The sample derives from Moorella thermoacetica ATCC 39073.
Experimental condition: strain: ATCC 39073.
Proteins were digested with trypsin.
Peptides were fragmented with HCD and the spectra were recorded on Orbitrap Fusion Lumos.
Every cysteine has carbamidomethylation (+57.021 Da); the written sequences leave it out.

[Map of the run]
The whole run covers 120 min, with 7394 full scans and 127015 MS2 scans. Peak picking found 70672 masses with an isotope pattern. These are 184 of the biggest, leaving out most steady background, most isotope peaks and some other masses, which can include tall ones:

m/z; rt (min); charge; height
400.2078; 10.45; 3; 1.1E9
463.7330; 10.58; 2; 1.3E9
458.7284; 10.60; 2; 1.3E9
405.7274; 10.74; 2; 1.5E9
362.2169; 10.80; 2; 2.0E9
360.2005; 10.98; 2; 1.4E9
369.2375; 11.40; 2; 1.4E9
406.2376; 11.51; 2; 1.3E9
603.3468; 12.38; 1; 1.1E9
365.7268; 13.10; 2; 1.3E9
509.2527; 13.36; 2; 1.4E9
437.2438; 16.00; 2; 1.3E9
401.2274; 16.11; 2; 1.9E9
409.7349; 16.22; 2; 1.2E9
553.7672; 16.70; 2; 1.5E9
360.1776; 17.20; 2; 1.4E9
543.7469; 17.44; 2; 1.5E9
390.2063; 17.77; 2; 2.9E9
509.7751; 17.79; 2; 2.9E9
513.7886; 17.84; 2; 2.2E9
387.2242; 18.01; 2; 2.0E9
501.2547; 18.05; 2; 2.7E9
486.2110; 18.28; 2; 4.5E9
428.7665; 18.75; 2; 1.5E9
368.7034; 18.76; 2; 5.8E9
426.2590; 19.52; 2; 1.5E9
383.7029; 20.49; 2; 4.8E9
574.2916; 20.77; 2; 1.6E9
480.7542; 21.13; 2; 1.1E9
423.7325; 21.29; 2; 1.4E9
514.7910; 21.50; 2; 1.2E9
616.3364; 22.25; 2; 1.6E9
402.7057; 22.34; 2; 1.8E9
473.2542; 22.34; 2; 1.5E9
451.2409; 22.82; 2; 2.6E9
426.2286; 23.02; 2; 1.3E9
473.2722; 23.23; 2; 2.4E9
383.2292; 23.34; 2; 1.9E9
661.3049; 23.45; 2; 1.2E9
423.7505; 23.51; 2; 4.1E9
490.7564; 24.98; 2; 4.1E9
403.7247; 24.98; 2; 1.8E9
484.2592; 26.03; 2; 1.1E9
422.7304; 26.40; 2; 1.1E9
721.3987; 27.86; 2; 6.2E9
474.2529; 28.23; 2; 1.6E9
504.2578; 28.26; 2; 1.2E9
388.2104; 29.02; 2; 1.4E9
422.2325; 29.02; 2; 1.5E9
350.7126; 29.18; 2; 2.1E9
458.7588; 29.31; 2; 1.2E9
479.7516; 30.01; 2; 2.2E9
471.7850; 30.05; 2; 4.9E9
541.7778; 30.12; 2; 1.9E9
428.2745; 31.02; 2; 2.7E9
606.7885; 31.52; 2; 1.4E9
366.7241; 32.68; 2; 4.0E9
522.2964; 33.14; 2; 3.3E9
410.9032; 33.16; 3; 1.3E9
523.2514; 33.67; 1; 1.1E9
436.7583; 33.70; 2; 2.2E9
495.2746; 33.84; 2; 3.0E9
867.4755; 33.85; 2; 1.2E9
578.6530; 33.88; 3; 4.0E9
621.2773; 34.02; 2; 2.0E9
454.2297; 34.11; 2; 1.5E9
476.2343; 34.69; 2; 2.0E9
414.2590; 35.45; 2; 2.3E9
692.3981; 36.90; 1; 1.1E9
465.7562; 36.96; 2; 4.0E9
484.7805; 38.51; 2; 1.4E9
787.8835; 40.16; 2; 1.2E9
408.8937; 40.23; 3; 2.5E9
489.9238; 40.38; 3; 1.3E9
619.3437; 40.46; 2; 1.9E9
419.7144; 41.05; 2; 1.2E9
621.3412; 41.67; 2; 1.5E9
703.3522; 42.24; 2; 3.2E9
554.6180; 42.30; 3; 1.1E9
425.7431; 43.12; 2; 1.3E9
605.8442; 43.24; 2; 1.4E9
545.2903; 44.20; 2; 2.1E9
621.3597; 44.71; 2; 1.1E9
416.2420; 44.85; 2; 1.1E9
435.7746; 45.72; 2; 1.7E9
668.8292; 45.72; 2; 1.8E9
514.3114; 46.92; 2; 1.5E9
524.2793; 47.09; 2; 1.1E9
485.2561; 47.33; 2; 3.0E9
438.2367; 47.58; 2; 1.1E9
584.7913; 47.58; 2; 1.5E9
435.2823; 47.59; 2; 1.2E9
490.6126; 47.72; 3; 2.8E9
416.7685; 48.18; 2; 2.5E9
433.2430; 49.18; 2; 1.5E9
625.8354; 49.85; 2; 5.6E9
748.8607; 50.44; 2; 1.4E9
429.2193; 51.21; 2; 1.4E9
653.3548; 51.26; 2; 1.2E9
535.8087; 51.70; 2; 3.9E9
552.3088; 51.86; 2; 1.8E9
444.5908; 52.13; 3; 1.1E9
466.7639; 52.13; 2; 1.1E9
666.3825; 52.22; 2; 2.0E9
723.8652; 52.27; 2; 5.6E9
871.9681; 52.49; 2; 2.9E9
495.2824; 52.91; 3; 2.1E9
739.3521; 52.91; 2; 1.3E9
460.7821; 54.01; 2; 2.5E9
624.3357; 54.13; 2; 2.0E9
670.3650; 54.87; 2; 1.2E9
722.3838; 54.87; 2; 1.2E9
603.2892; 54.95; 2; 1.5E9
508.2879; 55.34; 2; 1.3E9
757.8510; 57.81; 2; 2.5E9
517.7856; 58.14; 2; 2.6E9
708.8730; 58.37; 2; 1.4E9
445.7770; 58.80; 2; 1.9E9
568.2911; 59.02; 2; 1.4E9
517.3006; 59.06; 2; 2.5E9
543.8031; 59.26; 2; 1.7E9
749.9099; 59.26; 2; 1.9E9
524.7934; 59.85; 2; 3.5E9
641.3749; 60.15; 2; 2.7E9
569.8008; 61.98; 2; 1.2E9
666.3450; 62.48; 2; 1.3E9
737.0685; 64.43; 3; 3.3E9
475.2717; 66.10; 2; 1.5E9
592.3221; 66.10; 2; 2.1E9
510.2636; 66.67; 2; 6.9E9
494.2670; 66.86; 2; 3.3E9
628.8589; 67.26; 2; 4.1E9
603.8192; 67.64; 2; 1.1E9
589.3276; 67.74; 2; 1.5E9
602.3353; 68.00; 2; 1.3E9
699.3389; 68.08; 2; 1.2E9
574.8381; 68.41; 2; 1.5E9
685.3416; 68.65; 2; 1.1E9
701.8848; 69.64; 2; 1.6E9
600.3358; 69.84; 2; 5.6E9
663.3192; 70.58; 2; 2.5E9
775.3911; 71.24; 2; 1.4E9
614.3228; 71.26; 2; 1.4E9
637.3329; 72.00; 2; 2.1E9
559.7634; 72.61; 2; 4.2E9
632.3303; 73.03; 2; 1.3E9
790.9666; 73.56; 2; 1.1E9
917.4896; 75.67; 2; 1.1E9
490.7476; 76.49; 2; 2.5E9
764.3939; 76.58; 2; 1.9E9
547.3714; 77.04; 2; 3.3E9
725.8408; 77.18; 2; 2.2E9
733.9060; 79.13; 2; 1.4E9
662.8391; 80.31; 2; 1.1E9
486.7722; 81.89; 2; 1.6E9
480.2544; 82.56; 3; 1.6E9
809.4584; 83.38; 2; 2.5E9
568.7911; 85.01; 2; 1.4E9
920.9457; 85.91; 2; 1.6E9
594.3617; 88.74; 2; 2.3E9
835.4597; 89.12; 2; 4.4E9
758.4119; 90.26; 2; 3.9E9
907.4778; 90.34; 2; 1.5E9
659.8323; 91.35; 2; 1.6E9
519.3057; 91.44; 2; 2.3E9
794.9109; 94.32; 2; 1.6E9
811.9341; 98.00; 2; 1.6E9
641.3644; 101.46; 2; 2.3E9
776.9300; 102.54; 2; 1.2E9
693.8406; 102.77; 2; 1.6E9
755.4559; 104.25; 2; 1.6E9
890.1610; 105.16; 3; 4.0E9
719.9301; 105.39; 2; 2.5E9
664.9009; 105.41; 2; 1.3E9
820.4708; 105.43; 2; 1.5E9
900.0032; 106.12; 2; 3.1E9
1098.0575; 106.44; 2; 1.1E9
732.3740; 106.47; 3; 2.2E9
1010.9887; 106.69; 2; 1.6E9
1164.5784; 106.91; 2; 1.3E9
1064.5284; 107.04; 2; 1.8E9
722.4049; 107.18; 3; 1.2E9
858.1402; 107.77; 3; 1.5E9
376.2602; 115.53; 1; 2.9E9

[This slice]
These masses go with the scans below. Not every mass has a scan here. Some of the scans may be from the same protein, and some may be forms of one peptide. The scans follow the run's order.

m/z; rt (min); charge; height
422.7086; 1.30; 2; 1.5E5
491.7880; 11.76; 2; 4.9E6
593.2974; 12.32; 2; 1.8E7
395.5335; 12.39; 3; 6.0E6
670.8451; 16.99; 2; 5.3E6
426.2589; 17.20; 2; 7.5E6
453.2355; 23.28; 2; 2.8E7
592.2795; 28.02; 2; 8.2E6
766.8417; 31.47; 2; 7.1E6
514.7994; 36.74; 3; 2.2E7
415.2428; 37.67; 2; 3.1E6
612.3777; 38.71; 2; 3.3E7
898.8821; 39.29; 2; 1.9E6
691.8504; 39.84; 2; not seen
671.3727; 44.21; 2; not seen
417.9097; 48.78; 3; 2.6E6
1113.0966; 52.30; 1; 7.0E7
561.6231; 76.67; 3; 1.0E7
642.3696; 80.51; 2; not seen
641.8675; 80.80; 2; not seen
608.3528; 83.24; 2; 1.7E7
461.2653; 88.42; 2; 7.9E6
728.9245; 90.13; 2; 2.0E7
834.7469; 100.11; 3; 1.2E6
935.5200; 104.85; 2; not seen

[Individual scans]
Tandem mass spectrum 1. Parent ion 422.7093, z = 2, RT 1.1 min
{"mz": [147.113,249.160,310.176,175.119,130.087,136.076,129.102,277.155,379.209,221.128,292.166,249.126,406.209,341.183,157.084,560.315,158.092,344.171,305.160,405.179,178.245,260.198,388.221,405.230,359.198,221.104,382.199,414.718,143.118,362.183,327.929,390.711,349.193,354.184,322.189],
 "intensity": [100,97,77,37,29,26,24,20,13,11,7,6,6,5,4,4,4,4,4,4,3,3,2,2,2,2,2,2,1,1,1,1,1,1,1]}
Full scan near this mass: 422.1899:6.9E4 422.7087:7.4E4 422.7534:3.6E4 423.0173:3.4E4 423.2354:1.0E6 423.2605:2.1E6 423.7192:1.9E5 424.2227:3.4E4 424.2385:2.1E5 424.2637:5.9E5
Assignments:
175.119 → y1
560.315 → y5
349.193 → y6^2
158.092 → y1-NH3
221.104 → b2-CH4SO
390.711 → precursor-CH4SO^2
Sequence: M(ox)HSQIGR
ID confidence: 90%
Protein: Glycerol operon regulatory protein (Moth_0417, Q2RLE1)

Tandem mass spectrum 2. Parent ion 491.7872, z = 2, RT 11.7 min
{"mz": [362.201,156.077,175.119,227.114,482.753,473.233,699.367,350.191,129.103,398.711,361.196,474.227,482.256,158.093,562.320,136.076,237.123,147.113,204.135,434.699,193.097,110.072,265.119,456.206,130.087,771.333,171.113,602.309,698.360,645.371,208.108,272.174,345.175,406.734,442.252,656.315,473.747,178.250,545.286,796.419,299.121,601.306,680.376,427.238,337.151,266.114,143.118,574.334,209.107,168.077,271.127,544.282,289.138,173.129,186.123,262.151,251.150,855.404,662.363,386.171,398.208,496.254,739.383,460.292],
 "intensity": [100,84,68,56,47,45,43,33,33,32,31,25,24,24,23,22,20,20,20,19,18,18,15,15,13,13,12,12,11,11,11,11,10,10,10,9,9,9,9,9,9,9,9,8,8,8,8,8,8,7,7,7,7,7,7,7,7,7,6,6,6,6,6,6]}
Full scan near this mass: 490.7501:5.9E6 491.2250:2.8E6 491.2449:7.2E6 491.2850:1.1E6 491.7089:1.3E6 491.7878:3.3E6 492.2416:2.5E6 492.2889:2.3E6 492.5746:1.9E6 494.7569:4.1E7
Assignments:
147.113 → y1
204.135 → y2
562.320 → y6
699.367 → y7
350.191 → y7^2
406.734 → y8^2
442.252 → y9^2
171.113 → b2
680.376 → b7
129.103 → y1-H2O
130.087 → y1-NH3
186.123 → y2-H2O
545.286 → y6-NH3
662.363 → b7-H2O
143.118 → a2
110.072 → imm(H)
Sequence: VALHSTAVGK
ID confidence: 99%
Protein: Glycerol operon regulatory protein (Moth_0417, Q2RLE1)

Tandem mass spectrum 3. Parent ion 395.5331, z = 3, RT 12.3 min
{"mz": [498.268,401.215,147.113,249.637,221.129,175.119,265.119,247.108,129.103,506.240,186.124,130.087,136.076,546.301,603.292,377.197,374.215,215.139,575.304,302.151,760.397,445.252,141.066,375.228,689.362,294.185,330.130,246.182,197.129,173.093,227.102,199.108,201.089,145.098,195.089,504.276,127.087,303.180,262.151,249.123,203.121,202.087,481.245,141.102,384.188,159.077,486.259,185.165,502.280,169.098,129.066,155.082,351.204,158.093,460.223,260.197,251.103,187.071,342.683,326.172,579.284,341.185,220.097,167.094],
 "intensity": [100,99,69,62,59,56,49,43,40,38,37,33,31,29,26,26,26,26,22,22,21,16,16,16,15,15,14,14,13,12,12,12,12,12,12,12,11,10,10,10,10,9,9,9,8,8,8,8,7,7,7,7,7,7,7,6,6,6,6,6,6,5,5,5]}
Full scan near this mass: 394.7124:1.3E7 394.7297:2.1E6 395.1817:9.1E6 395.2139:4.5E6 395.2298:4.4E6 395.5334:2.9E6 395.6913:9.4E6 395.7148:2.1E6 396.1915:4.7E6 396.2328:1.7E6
Assignments:
175.119 → y1
262.151 → y2
504.276 → y4
689.362 → y6
760.397 → y7
158.093 → y1-NH3
203.121 → a2
Sequence: MVGHAGQEISR
ID confidence: 90%
Protein: Glycerol operon regulatory protein (Moth_0417, Q2RLE1)
Looks chimeric with: EITAAGAR, charge 2, m/z 394.72; its peaks: y3 303.180, y4 374.215, y5 445.252, b5 486.259, y6 546.301

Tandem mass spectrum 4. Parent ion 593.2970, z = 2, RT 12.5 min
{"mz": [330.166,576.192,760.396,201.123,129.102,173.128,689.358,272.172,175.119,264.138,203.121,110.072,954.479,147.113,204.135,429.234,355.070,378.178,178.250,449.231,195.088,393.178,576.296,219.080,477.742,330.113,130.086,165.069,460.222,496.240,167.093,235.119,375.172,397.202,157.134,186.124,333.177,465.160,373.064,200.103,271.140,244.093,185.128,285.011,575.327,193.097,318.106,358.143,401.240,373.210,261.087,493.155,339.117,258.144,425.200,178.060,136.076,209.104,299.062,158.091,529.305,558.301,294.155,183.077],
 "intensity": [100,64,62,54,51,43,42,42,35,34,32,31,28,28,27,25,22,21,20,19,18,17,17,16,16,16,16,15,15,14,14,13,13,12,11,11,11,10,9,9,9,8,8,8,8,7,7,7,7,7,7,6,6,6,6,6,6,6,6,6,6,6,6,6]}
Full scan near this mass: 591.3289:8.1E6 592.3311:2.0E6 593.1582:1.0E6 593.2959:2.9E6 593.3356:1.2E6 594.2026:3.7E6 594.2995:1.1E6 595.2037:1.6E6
Assignments:
175.119 → y1
689.358 → y6
760.396 → y7
449.231 → y8^2
954.479 → y9
477.742 → y9^2
425.200 → b4
158.091 → y1-NH3
203.121 → a2
397.202 → a4
294.155 → int(VGH)
330.166 → int(EIS)
110.072 → imm(H)
Sequence: MVGHAGQEISR isolated at M+1
ID confidence: 99%
Protein: Glycerol operon regulatory protein (Moth_0417, Q2RLE1)

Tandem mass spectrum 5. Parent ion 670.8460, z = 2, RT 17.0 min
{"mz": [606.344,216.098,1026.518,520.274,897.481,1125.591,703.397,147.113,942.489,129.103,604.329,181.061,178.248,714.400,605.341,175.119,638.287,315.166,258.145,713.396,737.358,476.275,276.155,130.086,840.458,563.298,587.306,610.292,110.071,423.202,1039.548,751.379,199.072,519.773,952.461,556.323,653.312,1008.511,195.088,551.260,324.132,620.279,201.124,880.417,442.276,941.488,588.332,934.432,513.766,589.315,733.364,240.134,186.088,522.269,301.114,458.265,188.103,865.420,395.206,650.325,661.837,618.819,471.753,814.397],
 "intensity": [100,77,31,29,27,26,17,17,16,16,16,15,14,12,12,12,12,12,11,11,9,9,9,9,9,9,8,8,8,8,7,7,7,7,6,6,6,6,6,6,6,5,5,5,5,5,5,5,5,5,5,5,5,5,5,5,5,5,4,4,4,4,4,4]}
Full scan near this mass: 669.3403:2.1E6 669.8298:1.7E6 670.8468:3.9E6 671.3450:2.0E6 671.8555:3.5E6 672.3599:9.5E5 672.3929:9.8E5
Assignments:
147.113 → y1
276.155 → y2
476.275 → y4
604.329 → y5
703.397 → y6
840.458 → y7
897.481 → y8
1026.518 → y9
513.766 → y9^2
1125.591 → y10
563.298 → y10^2
216.098 → b2
315.166 → b3
638.287 → b6
737.358 → b7
865.420 → b8
129.103 → y1-H2O
130.086 → y1-NH3
258.145 → y2-H2O
458.265 → y4-H2O
587.306 → y5-NH3
1008.511 → y9-H2O
618.819 → y11-NH3^2
199.072 → b2-NH3
620.279 → b6-H2O
934.432 → b9-H2O
188.103 → a2
610.292 → a6
661.837 → precursor-H2O^2
195.088 → int(GH)
201.124 → int(SL)
324.132 → int(EGH)
423.202 → int(VEGH)
110.071 → imm(H)
Sequence: SQVEGHVQSLEK
ID confidence: 99%
Protein: Glycerol operon regulatory protein (Moth_0417, Q2RLE1)

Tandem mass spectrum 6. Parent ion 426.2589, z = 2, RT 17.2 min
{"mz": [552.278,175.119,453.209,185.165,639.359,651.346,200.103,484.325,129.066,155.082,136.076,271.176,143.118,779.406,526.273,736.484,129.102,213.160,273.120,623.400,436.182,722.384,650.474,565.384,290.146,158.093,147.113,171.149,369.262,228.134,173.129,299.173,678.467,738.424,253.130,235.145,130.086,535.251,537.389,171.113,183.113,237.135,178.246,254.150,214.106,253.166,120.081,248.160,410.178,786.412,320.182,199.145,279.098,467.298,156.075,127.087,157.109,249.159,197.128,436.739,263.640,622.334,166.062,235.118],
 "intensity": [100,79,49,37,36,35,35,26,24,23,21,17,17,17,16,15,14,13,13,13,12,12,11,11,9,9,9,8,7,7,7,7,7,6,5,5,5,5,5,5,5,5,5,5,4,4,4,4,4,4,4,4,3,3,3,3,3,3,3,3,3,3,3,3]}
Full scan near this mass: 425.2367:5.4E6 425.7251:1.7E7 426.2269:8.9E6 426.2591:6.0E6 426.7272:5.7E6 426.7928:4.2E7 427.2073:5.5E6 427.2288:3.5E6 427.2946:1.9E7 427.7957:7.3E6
Assignments:
175.119 → y1
290.146 → y2
526.273 → y4
263.640 → y4^2
639.359 → y5
320.182 → y5^2
738.424 → y6
213.160 → b2
157.109 → y1-H2O
158.093 → y1-NH3
273.120 → y2-NH3
410.178 → y3-NH3
622.334 → y5-NH3
185.165 → a2
Sequence: LVLVHDR
ID confidence: 99%
Protein: Cell division topological specificity factor (minE, Q2RL16)
Looks chimeric with: VLRPVIR, charge 2, m/z 426.79; its peaks: b3 369.262, y4 484.325, b5 565.384, b6 678.467

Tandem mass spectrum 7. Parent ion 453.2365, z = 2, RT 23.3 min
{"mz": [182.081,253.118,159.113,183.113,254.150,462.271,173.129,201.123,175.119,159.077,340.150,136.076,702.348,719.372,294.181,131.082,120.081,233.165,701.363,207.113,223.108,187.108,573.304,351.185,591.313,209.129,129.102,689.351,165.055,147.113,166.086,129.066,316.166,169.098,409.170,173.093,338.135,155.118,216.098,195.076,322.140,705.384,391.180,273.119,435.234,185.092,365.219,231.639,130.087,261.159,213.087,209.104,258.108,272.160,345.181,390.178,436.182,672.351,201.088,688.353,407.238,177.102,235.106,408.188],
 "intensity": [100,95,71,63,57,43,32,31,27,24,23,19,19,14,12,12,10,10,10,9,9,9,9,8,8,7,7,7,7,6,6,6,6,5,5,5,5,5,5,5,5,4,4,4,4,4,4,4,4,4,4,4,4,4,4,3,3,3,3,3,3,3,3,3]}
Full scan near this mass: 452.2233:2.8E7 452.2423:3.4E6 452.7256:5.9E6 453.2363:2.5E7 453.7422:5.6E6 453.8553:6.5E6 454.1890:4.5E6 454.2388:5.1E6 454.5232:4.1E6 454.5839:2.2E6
Assignments:
147.113 → y1
294.181 → y2
365.219 → y3
462.271 → y4
231.639 → y4^2
591.313 → y5
719.372 → y6
187.108 → b2
129.102 → y1-H2O
130.087 → y1-NH3
573.304 → y5-H2O
701.363 → y6-H2O
702.348 → y6-NH3
351.185 → y6-H2O^2
169.098 → b2-H2O
159.113 → a2
316.166 → int(PAF)
120.081 → imm(F)
Sequence: SVQEPAFK
ID confidence: 90%
Protein: Cell division topological specificity factor (minE, Q2RL16)

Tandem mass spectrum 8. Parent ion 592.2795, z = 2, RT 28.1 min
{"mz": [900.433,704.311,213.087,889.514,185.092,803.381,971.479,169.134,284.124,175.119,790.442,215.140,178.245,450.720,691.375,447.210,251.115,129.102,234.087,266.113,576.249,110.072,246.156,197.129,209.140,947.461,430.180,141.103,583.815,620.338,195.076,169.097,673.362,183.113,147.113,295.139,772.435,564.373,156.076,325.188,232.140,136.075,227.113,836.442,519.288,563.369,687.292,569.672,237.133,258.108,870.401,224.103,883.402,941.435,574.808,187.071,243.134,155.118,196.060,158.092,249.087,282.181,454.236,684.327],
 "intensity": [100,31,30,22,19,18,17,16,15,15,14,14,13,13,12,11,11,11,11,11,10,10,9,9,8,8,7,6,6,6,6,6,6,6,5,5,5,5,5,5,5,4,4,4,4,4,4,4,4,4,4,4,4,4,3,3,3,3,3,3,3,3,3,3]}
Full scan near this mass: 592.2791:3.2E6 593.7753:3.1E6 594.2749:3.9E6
Assignments:
156.076 → y1
227.113 → y2
684.327 → y6
870.401 → y8
941.435 → y9
243.134 → b2
215.140 → a2
110.072 → imm(H)
Sequence: ELADATQEVAH
ID confidence: 45%
Protein: Glycerol operon regulatory protein (Moth_0417, Q2RLE1), if the peptide is right

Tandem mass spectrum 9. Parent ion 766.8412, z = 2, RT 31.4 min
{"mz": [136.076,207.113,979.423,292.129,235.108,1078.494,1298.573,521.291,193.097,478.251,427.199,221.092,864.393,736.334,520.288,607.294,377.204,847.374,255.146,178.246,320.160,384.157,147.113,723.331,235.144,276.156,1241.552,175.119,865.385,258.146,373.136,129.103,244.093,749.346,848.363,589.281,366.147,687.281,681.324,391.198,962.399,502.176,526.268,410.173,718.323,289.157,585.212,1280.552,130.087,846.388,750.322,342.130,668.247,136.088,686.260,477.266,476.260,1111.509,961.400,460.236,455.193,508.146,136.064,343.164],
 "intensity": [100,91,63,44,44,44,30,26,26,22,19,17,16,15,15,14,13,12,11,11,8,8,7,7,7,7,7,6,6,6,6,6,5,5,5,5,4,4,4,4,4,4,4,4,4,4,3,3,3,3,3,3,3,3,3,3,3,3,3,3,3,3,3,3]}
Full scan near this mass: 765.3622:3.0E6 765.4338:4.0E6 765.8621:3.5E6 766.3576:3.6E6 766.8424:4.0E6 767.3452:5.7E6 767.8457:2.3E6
Assignments:
147.113 → y1
276.156 → y2
377.204 → y3
478.251 → y4
607.294 → y5
736.334 → y6
864.393 → y7
979.423 → y8
1078.494 → y9
1241.552 → y10
1298.573 → y11
235.108 → b2
292.129 → b3
455.193 → b4
129.103 → y1-H2O
130.087 → y1-NH3
258.146 → y2-H2O
460.236 → y4-H2O
589.281 → y5-H2O
718.323 → y6-H2O
846.388 → y7-H2O
847.374 → y7-NH3
962.399 → y8-NH3
207.113 → a2
427.199 → a4
193.097 → int(YG-CO)
221.092 → int(YG)
244.093 → int(DQ)
320.160 → int(GYV)
343.164 → int(VDQ)
373.136 → int(DQE)
384.157 → int(YGY)
502.176 → int(DQEE)
136.076 → imm(Y)
Sequence: AYGYVDQEETTEK
ID confidence: 99%
Protein: Glycerol operon regulatory protein (Moth_0417, Q2RLE1)

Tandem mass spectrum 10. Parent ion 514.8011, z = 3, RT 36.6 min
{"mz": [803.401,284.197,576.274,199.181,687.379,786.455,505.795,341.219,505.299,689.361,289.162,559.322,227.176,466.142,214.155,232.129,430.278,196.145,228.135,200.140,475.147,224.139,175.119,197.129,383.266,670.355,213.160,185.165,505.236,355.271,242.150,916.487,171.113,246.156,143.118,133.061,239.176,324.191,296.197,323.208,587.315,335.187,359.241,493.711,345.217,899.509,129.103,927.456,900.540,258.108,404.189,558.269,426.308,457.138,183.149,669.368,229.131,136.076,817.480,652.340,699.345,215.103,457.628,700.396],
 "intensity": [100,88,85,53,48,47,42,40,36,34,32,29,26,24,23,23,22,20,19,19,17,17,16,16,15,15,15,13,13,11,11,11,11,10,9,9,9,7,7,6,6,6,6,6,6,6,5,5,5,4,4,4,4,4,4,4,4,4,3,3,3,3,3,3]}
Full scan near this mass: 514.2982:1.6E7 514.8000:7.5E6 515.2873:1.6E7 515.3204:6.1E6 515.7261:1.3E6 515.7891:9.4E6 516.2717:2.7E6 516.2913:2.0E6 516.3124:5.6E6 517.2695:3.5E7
Assignments: none
Sequence: unknown
Part of the spectrum fits: QLVQEALAR, charge 2, m/z 514.30; its peaks: y1 175.119, b2 242.150, y2 246.156, b3 341.219, y3 359.241, y4 430.278, y5 559.322, y6 687.379

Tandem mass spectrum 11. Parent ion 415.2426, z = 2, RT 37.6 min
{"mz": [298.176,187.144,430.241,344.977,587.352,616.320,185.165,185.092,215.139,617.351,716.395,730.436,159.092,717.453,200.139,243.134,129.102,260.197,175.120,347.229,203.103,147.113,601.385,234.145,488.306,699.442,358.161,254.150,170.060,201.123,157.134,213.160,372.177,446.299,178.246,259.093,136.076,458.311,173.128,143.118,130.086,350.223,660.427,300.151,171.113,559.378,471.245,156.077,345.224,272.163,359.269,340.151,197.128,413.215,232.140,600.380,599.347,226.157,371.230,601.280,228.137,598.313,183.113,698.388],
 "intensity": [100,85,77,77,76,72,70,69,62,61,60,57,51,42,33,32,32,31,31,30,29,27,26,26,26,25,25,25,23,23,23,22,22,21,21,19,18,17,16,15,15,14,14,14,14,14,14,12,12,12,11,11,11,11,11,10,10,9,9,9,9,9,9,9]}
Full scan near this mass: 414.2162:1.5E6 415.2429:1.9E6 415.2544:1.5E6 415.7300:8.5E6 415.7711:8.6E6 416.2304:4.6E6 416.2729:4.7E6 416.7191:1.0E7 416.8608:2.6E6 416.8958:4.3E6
Assignments:
175.120 → y1
232.140 → y2
345.224 → y3
458.311 → y4
587.352 → y5
716.395 → y6
243.134 → b2
372.177 → b3
698.388 → y6-H2O
215.139 → a2
Sequence: IEELLGR
ID confidence: 85%
Not ruled out: LEEILGR (15%)
Protein: Transcriptional regulator (Moth_0207, Q2RLZ7)
Looks chimeric with: LGTLVLSK, charge 2, m/z 415.77; its peaks: y1 147.113, b2 171.113, y2 234.145, b3 272.163, y3 347.229, y4 446.299, y5 559.378, y6 660.427, y7 717.453

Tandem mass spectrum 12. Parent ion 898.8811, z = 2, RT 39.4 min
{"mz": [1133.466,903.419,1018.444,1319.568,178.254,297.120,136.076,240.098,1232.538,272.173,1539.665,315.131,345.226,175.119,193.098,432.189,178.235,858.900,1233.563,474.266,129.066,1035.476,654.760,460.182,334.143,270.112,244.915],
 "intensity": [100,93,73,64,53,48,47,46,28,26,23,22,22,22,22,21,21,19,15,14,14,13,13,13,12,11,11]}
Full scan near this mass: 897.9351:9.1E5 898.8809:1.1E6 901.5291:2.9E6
Assignments:
175.119 → y1
345.226 → y3
474.266 → y4
903.419 → y8
1018.444 → y9
1133.466 → y10
1232.538 → y11
1319.568 → y12
1539.665 → y14
315.131 → b3
240.098 → b2-H2O
297.120 → b3-H2O
460.182 → b4-H2O
136.076 → imm(Y)
Sequence: EQGYSVDDGENEEGIR
ID confidence: 99%
Protein: Glycerol operon regulatory protein (Moth_0417, Q2RLE1)

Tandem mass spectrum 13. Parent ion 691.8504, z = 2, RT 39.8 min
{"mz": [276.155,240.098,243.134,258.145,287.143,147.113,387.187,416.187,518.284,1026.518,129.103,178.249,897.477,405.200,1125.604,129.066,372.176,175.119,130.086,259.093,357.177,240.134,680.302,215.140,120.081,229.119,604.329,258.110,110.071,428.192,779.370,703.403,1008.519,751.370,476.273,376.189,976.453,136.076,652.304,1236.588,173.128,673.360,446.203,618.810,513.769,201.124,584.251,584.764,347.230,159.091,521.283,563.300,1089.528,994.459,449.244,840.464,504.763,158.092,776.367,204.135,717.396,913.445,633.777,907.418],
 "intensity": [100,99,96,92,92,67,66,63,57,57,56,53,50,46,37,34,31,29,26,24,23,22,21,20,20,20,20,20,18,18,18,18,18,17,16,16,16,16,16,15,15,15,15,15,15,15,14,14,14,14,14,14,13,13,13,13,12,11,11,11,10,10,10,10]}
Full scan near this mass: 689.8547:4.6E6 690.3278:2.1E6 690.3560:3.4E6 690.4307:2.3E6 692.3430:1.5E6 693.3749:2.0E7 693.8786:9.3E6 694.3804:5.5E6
Compared with scan 5, this peptide measures about 42.01 Da heavier. Shared peaks include scan 5's y5, y6, y7, y8, y9, y9^2, y10 and y10^2. Shifted by that mass: that scan's b2 to 258.110, b3 to 357.177, b6 to 680.302, b7 to 779.370, b8 to 907.418.
Assignments:
147.113 → y1
276.155 → y2
476.273 → y4
604.329 → y5
703.403 → y6
840.464 → y7
897.477 → y8
449.244 → y8^2
1026.518 → y9
513.769 → y9^2
1125.604 → y10
563.300 → y10^2
258.110 → b2
357.177 → b3
680.302 → b6
779.370 → b7
907.418 → b8
994.459 → b9
1236.588 → b11
129.103 → y1-H2O
130.086 → y1-NH3
258.145 → y2-H2O
1008.519 → y9-H2O
504.763 → y9-H2O^2
618.810 → y11-NH3^2
240.098 → b2-H2O
976.453 → b9-H2O
1089.528 → b10-H2O
652.304 → a6
751.370 → a7
173.128 → int(SL-CO)
201.124 → int(SL)
215.140 → int(LE-CO)
229.119 → int(VE)
243.134 → int(LE)
110.071 → imm(H)
Sequence: (ac)-SQVEGHVQSLEK
ID confidence: 99%
Protein: Glycerol operon regulatory protein (Moth_0417, Q2RLE1)

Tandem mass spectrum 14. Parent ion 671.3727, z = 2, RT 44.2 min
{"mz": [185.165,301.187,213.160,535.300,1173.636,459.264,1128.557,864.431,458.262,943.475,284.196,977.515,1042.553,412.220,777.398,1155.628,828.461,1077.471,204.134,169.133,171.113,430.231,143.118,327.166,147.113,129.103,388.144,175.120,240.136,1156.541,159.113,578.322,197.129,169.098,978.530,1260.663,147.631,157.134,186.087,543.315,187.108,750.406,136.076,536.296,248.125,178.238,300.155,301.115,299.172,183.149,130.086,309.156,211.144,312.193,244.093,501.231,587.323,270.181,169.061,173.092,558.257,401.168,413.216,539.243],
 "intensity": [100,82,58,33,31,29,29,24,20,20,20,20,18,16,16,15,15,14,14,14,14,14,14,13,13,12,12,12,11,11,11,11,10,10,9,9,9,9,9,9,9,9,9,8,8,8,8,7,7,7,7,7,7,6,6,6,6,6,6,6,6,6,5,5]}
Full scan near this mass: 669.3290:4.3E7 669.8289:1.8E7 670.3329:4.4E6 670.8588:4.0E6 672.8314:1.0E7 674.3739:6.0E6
Assignments:
147.113 → y1
1042.553 → y9
1155.628 → y10
578.322 → y10^2
187.108 → b2
129.103 → y1-H2O
130.086 → y1-NH3
169.098 → b2-H2O
159.113 → a2
Sequence: SVLGELDRPEVK
ID confidence: 90%
Protein: Transcriptional regulator (Moth_0207, Q2RLZ7)
Looks chimeric with: VLGQDGVEIEPGK, charge 2, m/z 670.86; its peaks: y2 204.134, b2 213.160, b3 270.181, y3 301.187, y4 430.231, y5 543.315, y9 943.475, y11 1128.557

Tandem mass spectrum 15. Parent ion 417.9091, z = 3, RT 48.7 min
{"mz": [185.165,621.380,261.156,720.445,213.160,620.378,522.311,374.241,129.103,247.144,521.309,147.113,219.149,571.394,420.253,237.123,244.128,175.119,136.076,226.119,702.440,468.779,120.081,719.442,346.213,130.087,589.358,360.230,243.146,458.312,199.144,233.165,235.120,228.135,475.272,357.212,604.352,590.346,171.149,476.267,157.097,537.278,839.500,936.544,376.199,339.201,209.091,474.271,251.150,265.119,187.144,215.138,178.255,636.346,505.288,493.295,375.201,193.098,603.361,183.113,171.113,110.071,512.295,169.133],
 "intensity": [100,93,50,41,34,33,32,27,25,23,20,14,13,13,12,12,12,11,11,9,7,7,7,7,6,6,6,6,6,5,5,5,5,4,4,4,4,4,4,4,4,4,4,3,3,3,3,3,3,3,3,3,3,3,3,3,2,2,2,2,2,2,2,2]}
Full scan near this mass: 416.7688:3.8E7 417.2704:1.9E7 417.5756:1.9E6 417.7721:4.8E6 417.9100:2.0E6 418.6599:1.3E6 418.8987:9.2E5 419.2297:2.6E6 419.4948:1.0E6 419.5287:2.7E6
Assignments:
147.113 → y1
476.267 → y4
589.358 → y5
702.440 → y6
839.500 → y7
420.253 → y7^2
936.544 → y8
468.779 → y8^2
512.295 → y9^2
590.346 → y11^2
228.135 → b3
129.103 → y1-H2O
130.087 → y1-NH3
110.071 → imm(H)
Sequence: AGVSPHLLESLK isolated at M+1
ID confidence: 90%
Protein: Cell division topological specificity factor (minE, Q2RL16)

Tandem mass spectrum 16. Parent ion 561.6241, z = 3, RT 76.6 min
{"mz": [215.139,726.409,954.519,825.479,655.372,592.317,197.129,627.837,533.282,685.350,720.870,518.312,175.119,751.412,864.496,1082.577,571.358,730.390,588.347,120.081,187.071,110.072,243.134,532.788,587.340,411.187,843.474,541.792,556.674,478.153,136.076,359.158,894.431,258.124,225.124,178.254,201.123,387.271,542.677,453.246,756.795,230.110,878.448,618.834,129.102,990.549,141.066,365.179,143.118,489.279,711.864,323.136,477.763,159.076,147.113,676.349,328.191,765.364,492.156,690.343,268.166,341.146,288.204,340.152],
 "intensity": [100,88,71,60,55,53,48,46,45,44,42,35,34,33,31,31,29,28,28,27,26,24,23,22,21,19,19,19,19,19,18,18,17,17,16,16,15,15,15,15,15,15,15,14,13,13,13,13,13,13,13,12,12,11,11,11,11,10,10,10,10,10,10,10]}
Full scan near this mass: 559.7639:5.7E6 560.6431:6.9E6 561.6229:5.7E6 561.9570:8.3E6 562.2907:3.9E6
Assignments:
175.119 → y1
288.204 → y2
387.271 → y3
518.312 → y4
655.372 → y5
328.191 → y5^2
726.409 → y6
825.479 → y7
954.519 → y8
477.763 → y8^2
1082.577 → y9
541.792 → y9^2
592.317 → y10^2
627.837 → y11^2
685.350 → y12^2
720.870 → y13^2
243.134 → b2
532.788 → y9-H2O^2
533.282 → y9-NH3^2
618.834 → y11-H2O^2
676.349 → y12-H2O^2
711.864 → y13-H2O^2
225.124 → b2-H2O
411.187 → b4-H2O
215.139 → a2
159.076 → int(AD-CO)
187.071 → int(AD)
341.146 → int(TQE-H2O)
359.158 → int(TQE)
110.072 → imm(H)
Sequence: ELADATQEVAHMVIR
ID confidence: 99%
Protein: Glycerol operon regulatory protein (Moth_0417, Q2RLE1)

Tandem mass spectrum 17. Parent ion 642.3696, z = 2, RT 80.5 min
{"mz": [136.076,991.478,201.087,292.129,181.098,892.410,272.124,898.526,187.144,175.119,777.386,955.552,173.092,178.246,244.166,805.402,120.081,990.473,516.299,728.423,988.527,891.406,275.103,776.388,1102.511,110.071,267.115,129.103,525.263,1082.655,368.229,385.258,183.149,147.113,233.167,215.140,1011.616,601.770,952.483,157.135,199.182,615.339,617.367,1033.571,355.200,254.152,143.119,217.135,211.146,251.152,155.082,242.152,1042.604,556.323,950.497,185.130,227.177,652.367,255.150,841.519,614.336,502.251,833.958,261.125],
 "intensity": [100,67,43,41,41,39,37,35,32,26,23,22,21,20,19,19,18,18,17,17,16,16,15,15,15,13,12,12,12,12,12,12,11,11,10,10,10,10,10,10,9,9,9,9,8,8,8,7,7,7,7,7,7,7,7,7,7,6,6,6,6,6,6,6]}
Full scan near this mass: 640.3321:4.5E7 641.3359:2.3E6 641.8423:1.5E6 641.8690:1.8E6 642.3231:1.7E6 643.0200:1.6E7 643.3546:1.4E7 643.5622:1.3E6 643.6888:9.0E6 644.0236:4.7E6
Assignments:
147.113 → y1
244.166 → y2
502.251 → y4
615.339 → y5
728.423 → y6
898.526 → y8
1011.616 → y9
1082.655 → y10
201.087 → b2
272.124 → b3
129.103 → y1-H2O
355.200 → y3-H2O
173.092 → a2
242.152 → int(ALG)
Sequence: AEALGILLEEPK isolated at M+1
ID confidence: 99%
Protein: Transcriptional regulator (Moth_0207, Q2RLZ7)

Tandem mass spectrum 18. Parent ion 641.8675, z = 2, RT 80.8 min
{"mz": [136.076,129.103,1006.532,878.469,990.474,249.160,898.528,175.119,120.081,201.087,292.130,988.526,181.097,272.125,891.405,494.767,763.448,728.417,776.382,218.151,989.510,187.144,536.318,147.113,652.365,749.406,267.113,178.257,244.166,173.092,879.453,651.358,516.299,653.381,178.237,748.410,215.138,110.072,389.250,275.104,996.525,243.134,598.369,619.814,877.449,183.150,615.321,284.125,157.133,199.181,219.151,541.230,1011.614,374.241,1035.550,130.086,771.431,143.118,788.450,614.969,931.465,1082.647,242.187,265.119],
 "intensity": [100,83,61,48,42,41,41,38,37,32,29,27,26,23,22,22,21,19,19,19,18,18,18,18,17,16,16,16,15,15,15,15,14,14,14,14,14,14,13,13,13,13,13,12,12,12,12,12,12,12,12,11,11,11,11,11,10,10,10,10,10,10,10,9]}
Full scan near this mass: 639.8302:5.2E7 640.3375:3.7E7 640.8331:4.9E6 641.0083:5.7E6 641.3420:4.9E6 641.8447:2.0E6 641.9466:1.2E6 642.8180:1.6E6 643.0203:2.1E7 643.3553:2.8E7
Assignments:
147.113 → y1
244.166 → y2
728.417 → y6
898.528 → y8
1011.614 → y9
1082.647 → y10
201.087 → b2
272.125 → b3
129.103 → y1-H2O
130.086 → y1-NH3
173.092 → a2
Sequence: AEALGILLEEPK
ID confidence: 90%
Protein: Transcriptional regulator (Moth_0207, Q2RLZ7)
Looks chimeric with: YLQDNLFTIR, charge 2, m/z 641.85; its peaks: y1 175.119, y3 389.250, y4 536.318, y6 763.448, y7 878.469, y8 1006.532

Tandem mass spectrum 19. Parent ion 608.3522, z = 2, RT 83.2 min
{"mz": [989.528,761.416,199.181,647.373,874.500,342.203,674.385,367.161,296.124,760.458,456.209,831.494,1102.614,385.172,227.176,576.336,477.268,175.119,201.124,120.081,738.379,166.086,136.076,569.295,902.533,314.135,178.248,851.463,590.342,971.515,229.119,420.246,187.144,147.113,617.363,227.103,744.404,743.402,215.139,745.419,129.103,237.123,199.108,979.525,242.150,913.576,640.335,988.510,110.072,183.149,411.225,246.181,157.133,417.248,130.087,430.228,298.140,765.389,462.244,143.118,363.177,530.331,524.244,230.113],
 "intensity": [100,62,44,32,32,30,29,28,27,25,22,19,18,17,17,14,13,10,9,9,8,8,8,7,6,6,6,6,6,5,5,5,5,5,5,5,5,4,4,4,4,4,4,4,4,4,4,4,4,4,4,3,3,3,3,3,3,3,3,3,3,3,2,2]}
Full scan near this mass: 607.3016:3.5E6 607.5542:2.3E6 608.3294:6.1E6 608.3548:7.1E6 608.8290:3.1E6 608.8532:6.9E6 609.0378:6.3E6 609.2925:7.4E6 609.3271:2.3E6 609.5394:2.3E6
Assignments:
175.119 → y1
417.248 → y3
530.331 → y4
617.363 → y5
674.385 → y6
761.416 → y7
874.500 → y8
989.528 → y9
1102.614 → y10
227.176 → b2
342.203 → b3
743.402 → y7-H2O
971.515 → y9-H2O
199.181 → a2
201.124 → int(LS)
229.119 → int(LD)
Sequence: ILDLSGSLLER
ID confidence: 99%
Protein: Glycerol operon regulatory protein (Moth_0417, Q2RLE1)

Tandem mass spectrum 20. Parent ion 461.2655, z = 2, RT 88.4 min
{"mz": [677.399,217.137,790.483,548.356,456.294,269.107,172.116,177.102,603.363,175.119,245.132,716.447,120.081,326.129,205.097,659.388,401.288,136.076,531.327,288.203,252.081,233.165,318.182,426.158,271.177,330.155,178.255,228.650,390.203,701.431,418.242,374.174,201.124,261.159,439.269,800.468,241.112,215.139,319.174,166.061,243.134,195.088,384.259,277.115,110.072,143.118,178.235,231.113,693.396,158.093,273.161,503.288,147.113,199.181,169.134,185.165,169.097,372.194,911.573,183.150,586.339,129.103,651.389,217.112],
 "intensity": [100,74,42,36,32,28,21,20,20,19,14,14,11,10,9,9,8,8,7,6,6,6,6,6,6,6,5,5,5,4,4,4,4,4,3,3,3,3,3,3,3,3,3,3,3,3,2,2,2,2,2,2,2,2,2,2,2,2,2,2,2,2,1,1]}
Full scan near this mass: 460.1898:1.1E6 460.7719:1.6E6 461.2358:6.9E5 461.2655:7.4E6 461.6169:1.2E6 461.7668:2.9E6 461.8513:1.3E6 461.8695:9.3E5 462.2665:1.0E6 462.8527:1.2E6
Assignments:
175.119 → y1
288.203 → y2
401.288 → y3
548.356 → y4
677.399 → y5
790.483 → y6
245.132 → b2
374.174 → b3
158.093 → y1-NH3
271.177 → y2-NH3
384.259 → y3-NH3
531.327 → y4-NH3
659.388 → y5-H2O
217.137 → a2
215.139 → int(LE-CO)
233.165 → int(FL-CO)
243.134 → int(LE)
261.159 → int(FL)
372.194 → int(LEF-H2O)
390.203 → int(LEF)
503.288 → int(LEFL)
120.081 → imm(F)
Sequence: MLEFLLR
ID confidence: 99%
Protein: Cell division topological specificity factor (minE, Q2RL16)
Looks chimeric with: GFLFPALR, charge 2, m/z 460.77; its peaks: b2 205.097, b3 318.182, y4 456.294, y5 603.363, y6 716.447

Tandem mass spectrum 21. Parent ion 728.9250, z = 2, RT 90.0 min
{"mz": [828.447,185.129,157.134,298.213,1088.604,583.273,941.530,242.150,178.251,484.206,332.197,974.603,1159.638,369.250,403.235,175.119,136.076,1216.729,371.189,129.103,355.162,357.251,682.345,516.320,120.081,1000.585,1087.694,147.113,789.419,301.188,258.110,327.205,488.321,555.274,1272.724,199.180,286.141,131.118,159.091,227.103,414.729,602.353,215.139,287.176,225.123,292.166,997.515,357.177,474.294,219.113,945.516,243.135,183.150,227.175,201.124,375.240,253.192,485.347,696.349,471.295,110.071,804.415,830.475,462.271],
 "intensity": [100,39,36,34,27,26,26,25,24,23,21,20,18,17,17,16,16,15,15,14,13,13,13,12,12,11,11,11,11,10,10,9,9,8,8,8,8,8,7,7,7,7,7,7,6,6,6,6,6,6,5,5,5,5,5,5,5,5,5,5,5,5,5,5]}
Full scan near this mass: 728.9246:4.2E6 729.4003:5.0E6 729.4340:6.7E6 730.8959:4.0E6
Assignments:
147.113 → y1
474.294 → y4
602.353 → y5
828.447 → y7
414.729 → y7^2
941.530 → y8
1088.604 → y9
1159.638 → y10
1272.724 → y11
185.129 → b2
298.213 → b3
369.250 → b4
516.320 → b5
129.103 → y1-H2O
157.134 → a2
488.321 → a5
199.180 → int(IL-CO)
219.113 → int(AF)
227.103 → int(PE)
227.175 → int(IL)
258.110 → int(EQ)
332.197 → int(LAF)
355.162 → int(PEQ)
357.177 → int(QEV)
484.206 → int(PEQE)
583.273 → int(PEQEV)
682.345 → int(PEQEVV)
120.081 → imm(F)
Sequence: AILAFLPEQEVVK
ID confidence: 99%
Protein: Glycerol operon regulatory protein (Moth_0417, Q2RLE1)

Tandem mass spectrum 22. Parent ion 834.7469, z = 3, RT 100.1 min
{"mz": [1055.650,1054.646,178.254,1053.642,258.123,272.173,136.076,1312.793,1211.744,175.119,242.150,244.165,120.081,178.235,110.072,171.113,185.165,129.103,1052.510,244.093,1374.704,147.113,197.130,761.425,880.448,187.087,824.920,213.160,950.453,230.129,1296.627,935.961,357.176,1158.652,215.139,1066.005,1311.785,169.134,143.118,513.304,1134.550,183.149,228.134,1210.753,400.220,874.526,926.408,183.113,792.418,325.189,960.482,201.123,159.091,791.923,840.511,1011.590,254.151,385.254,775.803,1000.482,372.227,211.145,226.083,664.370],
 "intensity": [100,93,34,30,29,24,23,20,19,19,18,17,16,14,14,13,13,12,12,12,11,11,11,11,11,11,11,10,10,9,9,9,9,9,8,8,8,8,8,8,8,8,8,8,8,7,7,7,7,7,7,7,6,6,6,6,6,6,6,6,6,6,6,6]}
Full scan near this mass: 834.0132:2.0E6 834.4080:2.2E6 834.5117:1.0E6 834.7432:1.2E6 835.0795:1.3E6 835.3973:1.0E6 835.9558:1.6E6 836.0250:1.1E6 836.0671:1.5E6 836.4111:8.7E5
Assignments: none
Sequence: no confident match

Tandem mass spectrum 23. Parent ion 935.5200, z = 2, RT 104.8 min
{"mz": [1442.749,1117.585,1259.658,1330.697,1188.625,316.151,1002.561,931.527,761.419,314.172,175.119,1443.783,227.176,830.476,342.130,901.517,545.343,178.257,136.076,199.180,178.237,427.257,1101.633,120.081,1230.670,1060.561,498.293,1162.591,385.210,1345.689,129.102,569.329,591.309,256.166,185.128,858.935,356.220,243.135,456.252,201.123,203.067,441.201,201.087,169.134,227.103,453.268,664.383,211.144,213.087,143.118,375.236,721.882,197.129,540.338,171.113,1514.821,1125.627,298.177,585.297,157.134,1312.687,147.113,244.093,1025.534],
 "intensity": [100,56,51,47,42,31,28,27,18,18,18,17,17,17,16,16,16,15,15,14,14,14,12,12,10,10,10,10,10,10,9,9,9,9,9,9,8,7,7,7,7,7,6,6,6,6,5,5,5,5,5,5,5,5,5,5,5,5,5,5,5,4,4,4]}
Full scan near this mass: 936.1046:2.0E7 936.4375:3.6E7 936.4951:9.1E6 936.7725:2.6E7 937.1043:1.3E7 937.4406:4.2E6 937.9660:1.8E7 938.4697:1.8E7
Assignments:
175.119 → y1
375.236 → y3
591.309 → y5
761.419 → y7
931.527 → y9
1060.561 → y10
1117.585 → y11
1188.625 → y12
1259.658 → y13
1330.697 → y14
1443.783 → y15
1514.821 → y16
227.176 → b2
356.220 → b3
427.257 → b4
540.338 → b5
1312.687 → y14-H2O
199.180 → a2
143.118 → int(GI-CO)
157.134 → int(AL-CO)
171.113 → int(GI)
185.128 → int(AL)
201.087 → int(EA)
201.123 → int(LS)
243.135 → int(LE)
244.093 → int(GEG)
256.166 → int(ALA)
314.172 → int(LEA)
385.210 → int(EALA)
Sequence: ILEALAAAGEGIGLSELSR
ID confidence: 99%
Protein: Glycerol operon regulatory protein (Moth_0417, Q2RLE1)

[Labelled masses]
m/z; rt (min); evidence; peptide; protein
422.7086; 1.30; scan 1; M(ox)HSQIGR; Glycerol operon regulatory protein (Q2RLE1)
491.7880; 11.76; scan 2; VALHSTAVGK; Glycerol operon regulatory protein (Q2RLE1)
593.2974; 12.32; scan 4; MVGHAGQEISR isolated at M+1; Glycerol operon regulatory protein (Q2RLE1)
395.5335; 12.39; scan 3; MVGHAGQEISR; Glycerol operon regulatory protein (Q2RLE1)
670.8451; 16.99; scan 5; SQVEGHVQSLEK; Glycerol operon regulatory protein (Q2RLE1)
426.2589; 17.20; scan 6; LVLVHDR; minE
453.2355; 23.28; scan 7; SVQEPAFK; minE
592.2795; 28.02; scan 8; ELADATQEVAH (only a guess); Glycerol operon regulatory protein (Q2RLE1), if the peptide is right
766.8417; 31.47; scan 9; AYGYVDQEETTEK; Glycerol operon regulatory protein (Q2RLE1)
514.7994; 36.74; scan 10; unknown; -
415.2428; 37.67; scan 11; IEELLGR; Transcriptional regulator (Q2RLZ7)
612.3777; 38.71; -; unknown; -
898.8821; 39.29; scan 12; EQGYSVDDGENEEGIR; Glycerol operon regulatory protein (Q2RLE1)
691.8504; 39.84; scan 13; (ac)-SQVEGHVQSLEK; Glycerol operon regulatory protein (Q2RLE1)
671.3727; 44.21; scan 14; SVLGELDRPEVK; Transcriptional regulator (Q2RLZ7)
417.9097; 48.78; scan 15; AGVSPHLLESLK isolated at M+1; minE
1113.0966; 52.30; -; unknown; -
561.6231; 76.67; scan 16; ELADATQEVAHMVIR; Glycerol operon regulatory protein (Q2RLE1)
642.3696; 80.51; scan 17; AEALGILLEEPK isolated at M+1; Transcriptional regulator (Q2RLZ7)
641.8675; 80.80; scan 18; AEALGILLEEPK; Transcriptional regulator (Q2RLZ7)
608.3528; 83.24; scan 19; ILDLSGSLLER; Glycerol operon regulatory protein (Q2RLE1)
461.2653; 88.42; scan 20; MLEFLLR; minE
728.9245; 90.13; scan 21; AILAFLPEQEVVK; Glycerol operon regulatory protein (Q2RLE1)
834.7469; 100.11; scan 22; unknown; -
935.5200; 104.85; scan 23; ILEALAAAGEGIGLSELSR; Glycerol operon regulatory protein (Q2RLE1)

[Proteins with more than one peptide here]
- Scans 1, 2, 3, 4, 5, 9, 12, 13, 16, 19, 21 and 23: 10 peptides of Glycerol operon regulatory protein (Moth_0417, Q2RLE1). These scans cover residues 2-13, 17-35, 53-65, 72-82, 95-109, 128-134, 136-158, 188-203 and 240-250 of its 268 residues. Scan 8 may belong here too.
- Scans 6, 7, 15 and 20: 4 peptides of Cell division topological specificity factor (minE, Q2RL16). These scans cover residues 1-7, 26-44 and 90-97 of its 98 residues.
- Scans 11, 14, 17 and 18: 3 peptides of Transcriptional regulator (Moth_0207, Q2RLZ7). These scans cover residues 303-314, 476-487 and 527-533 of its 558 residues.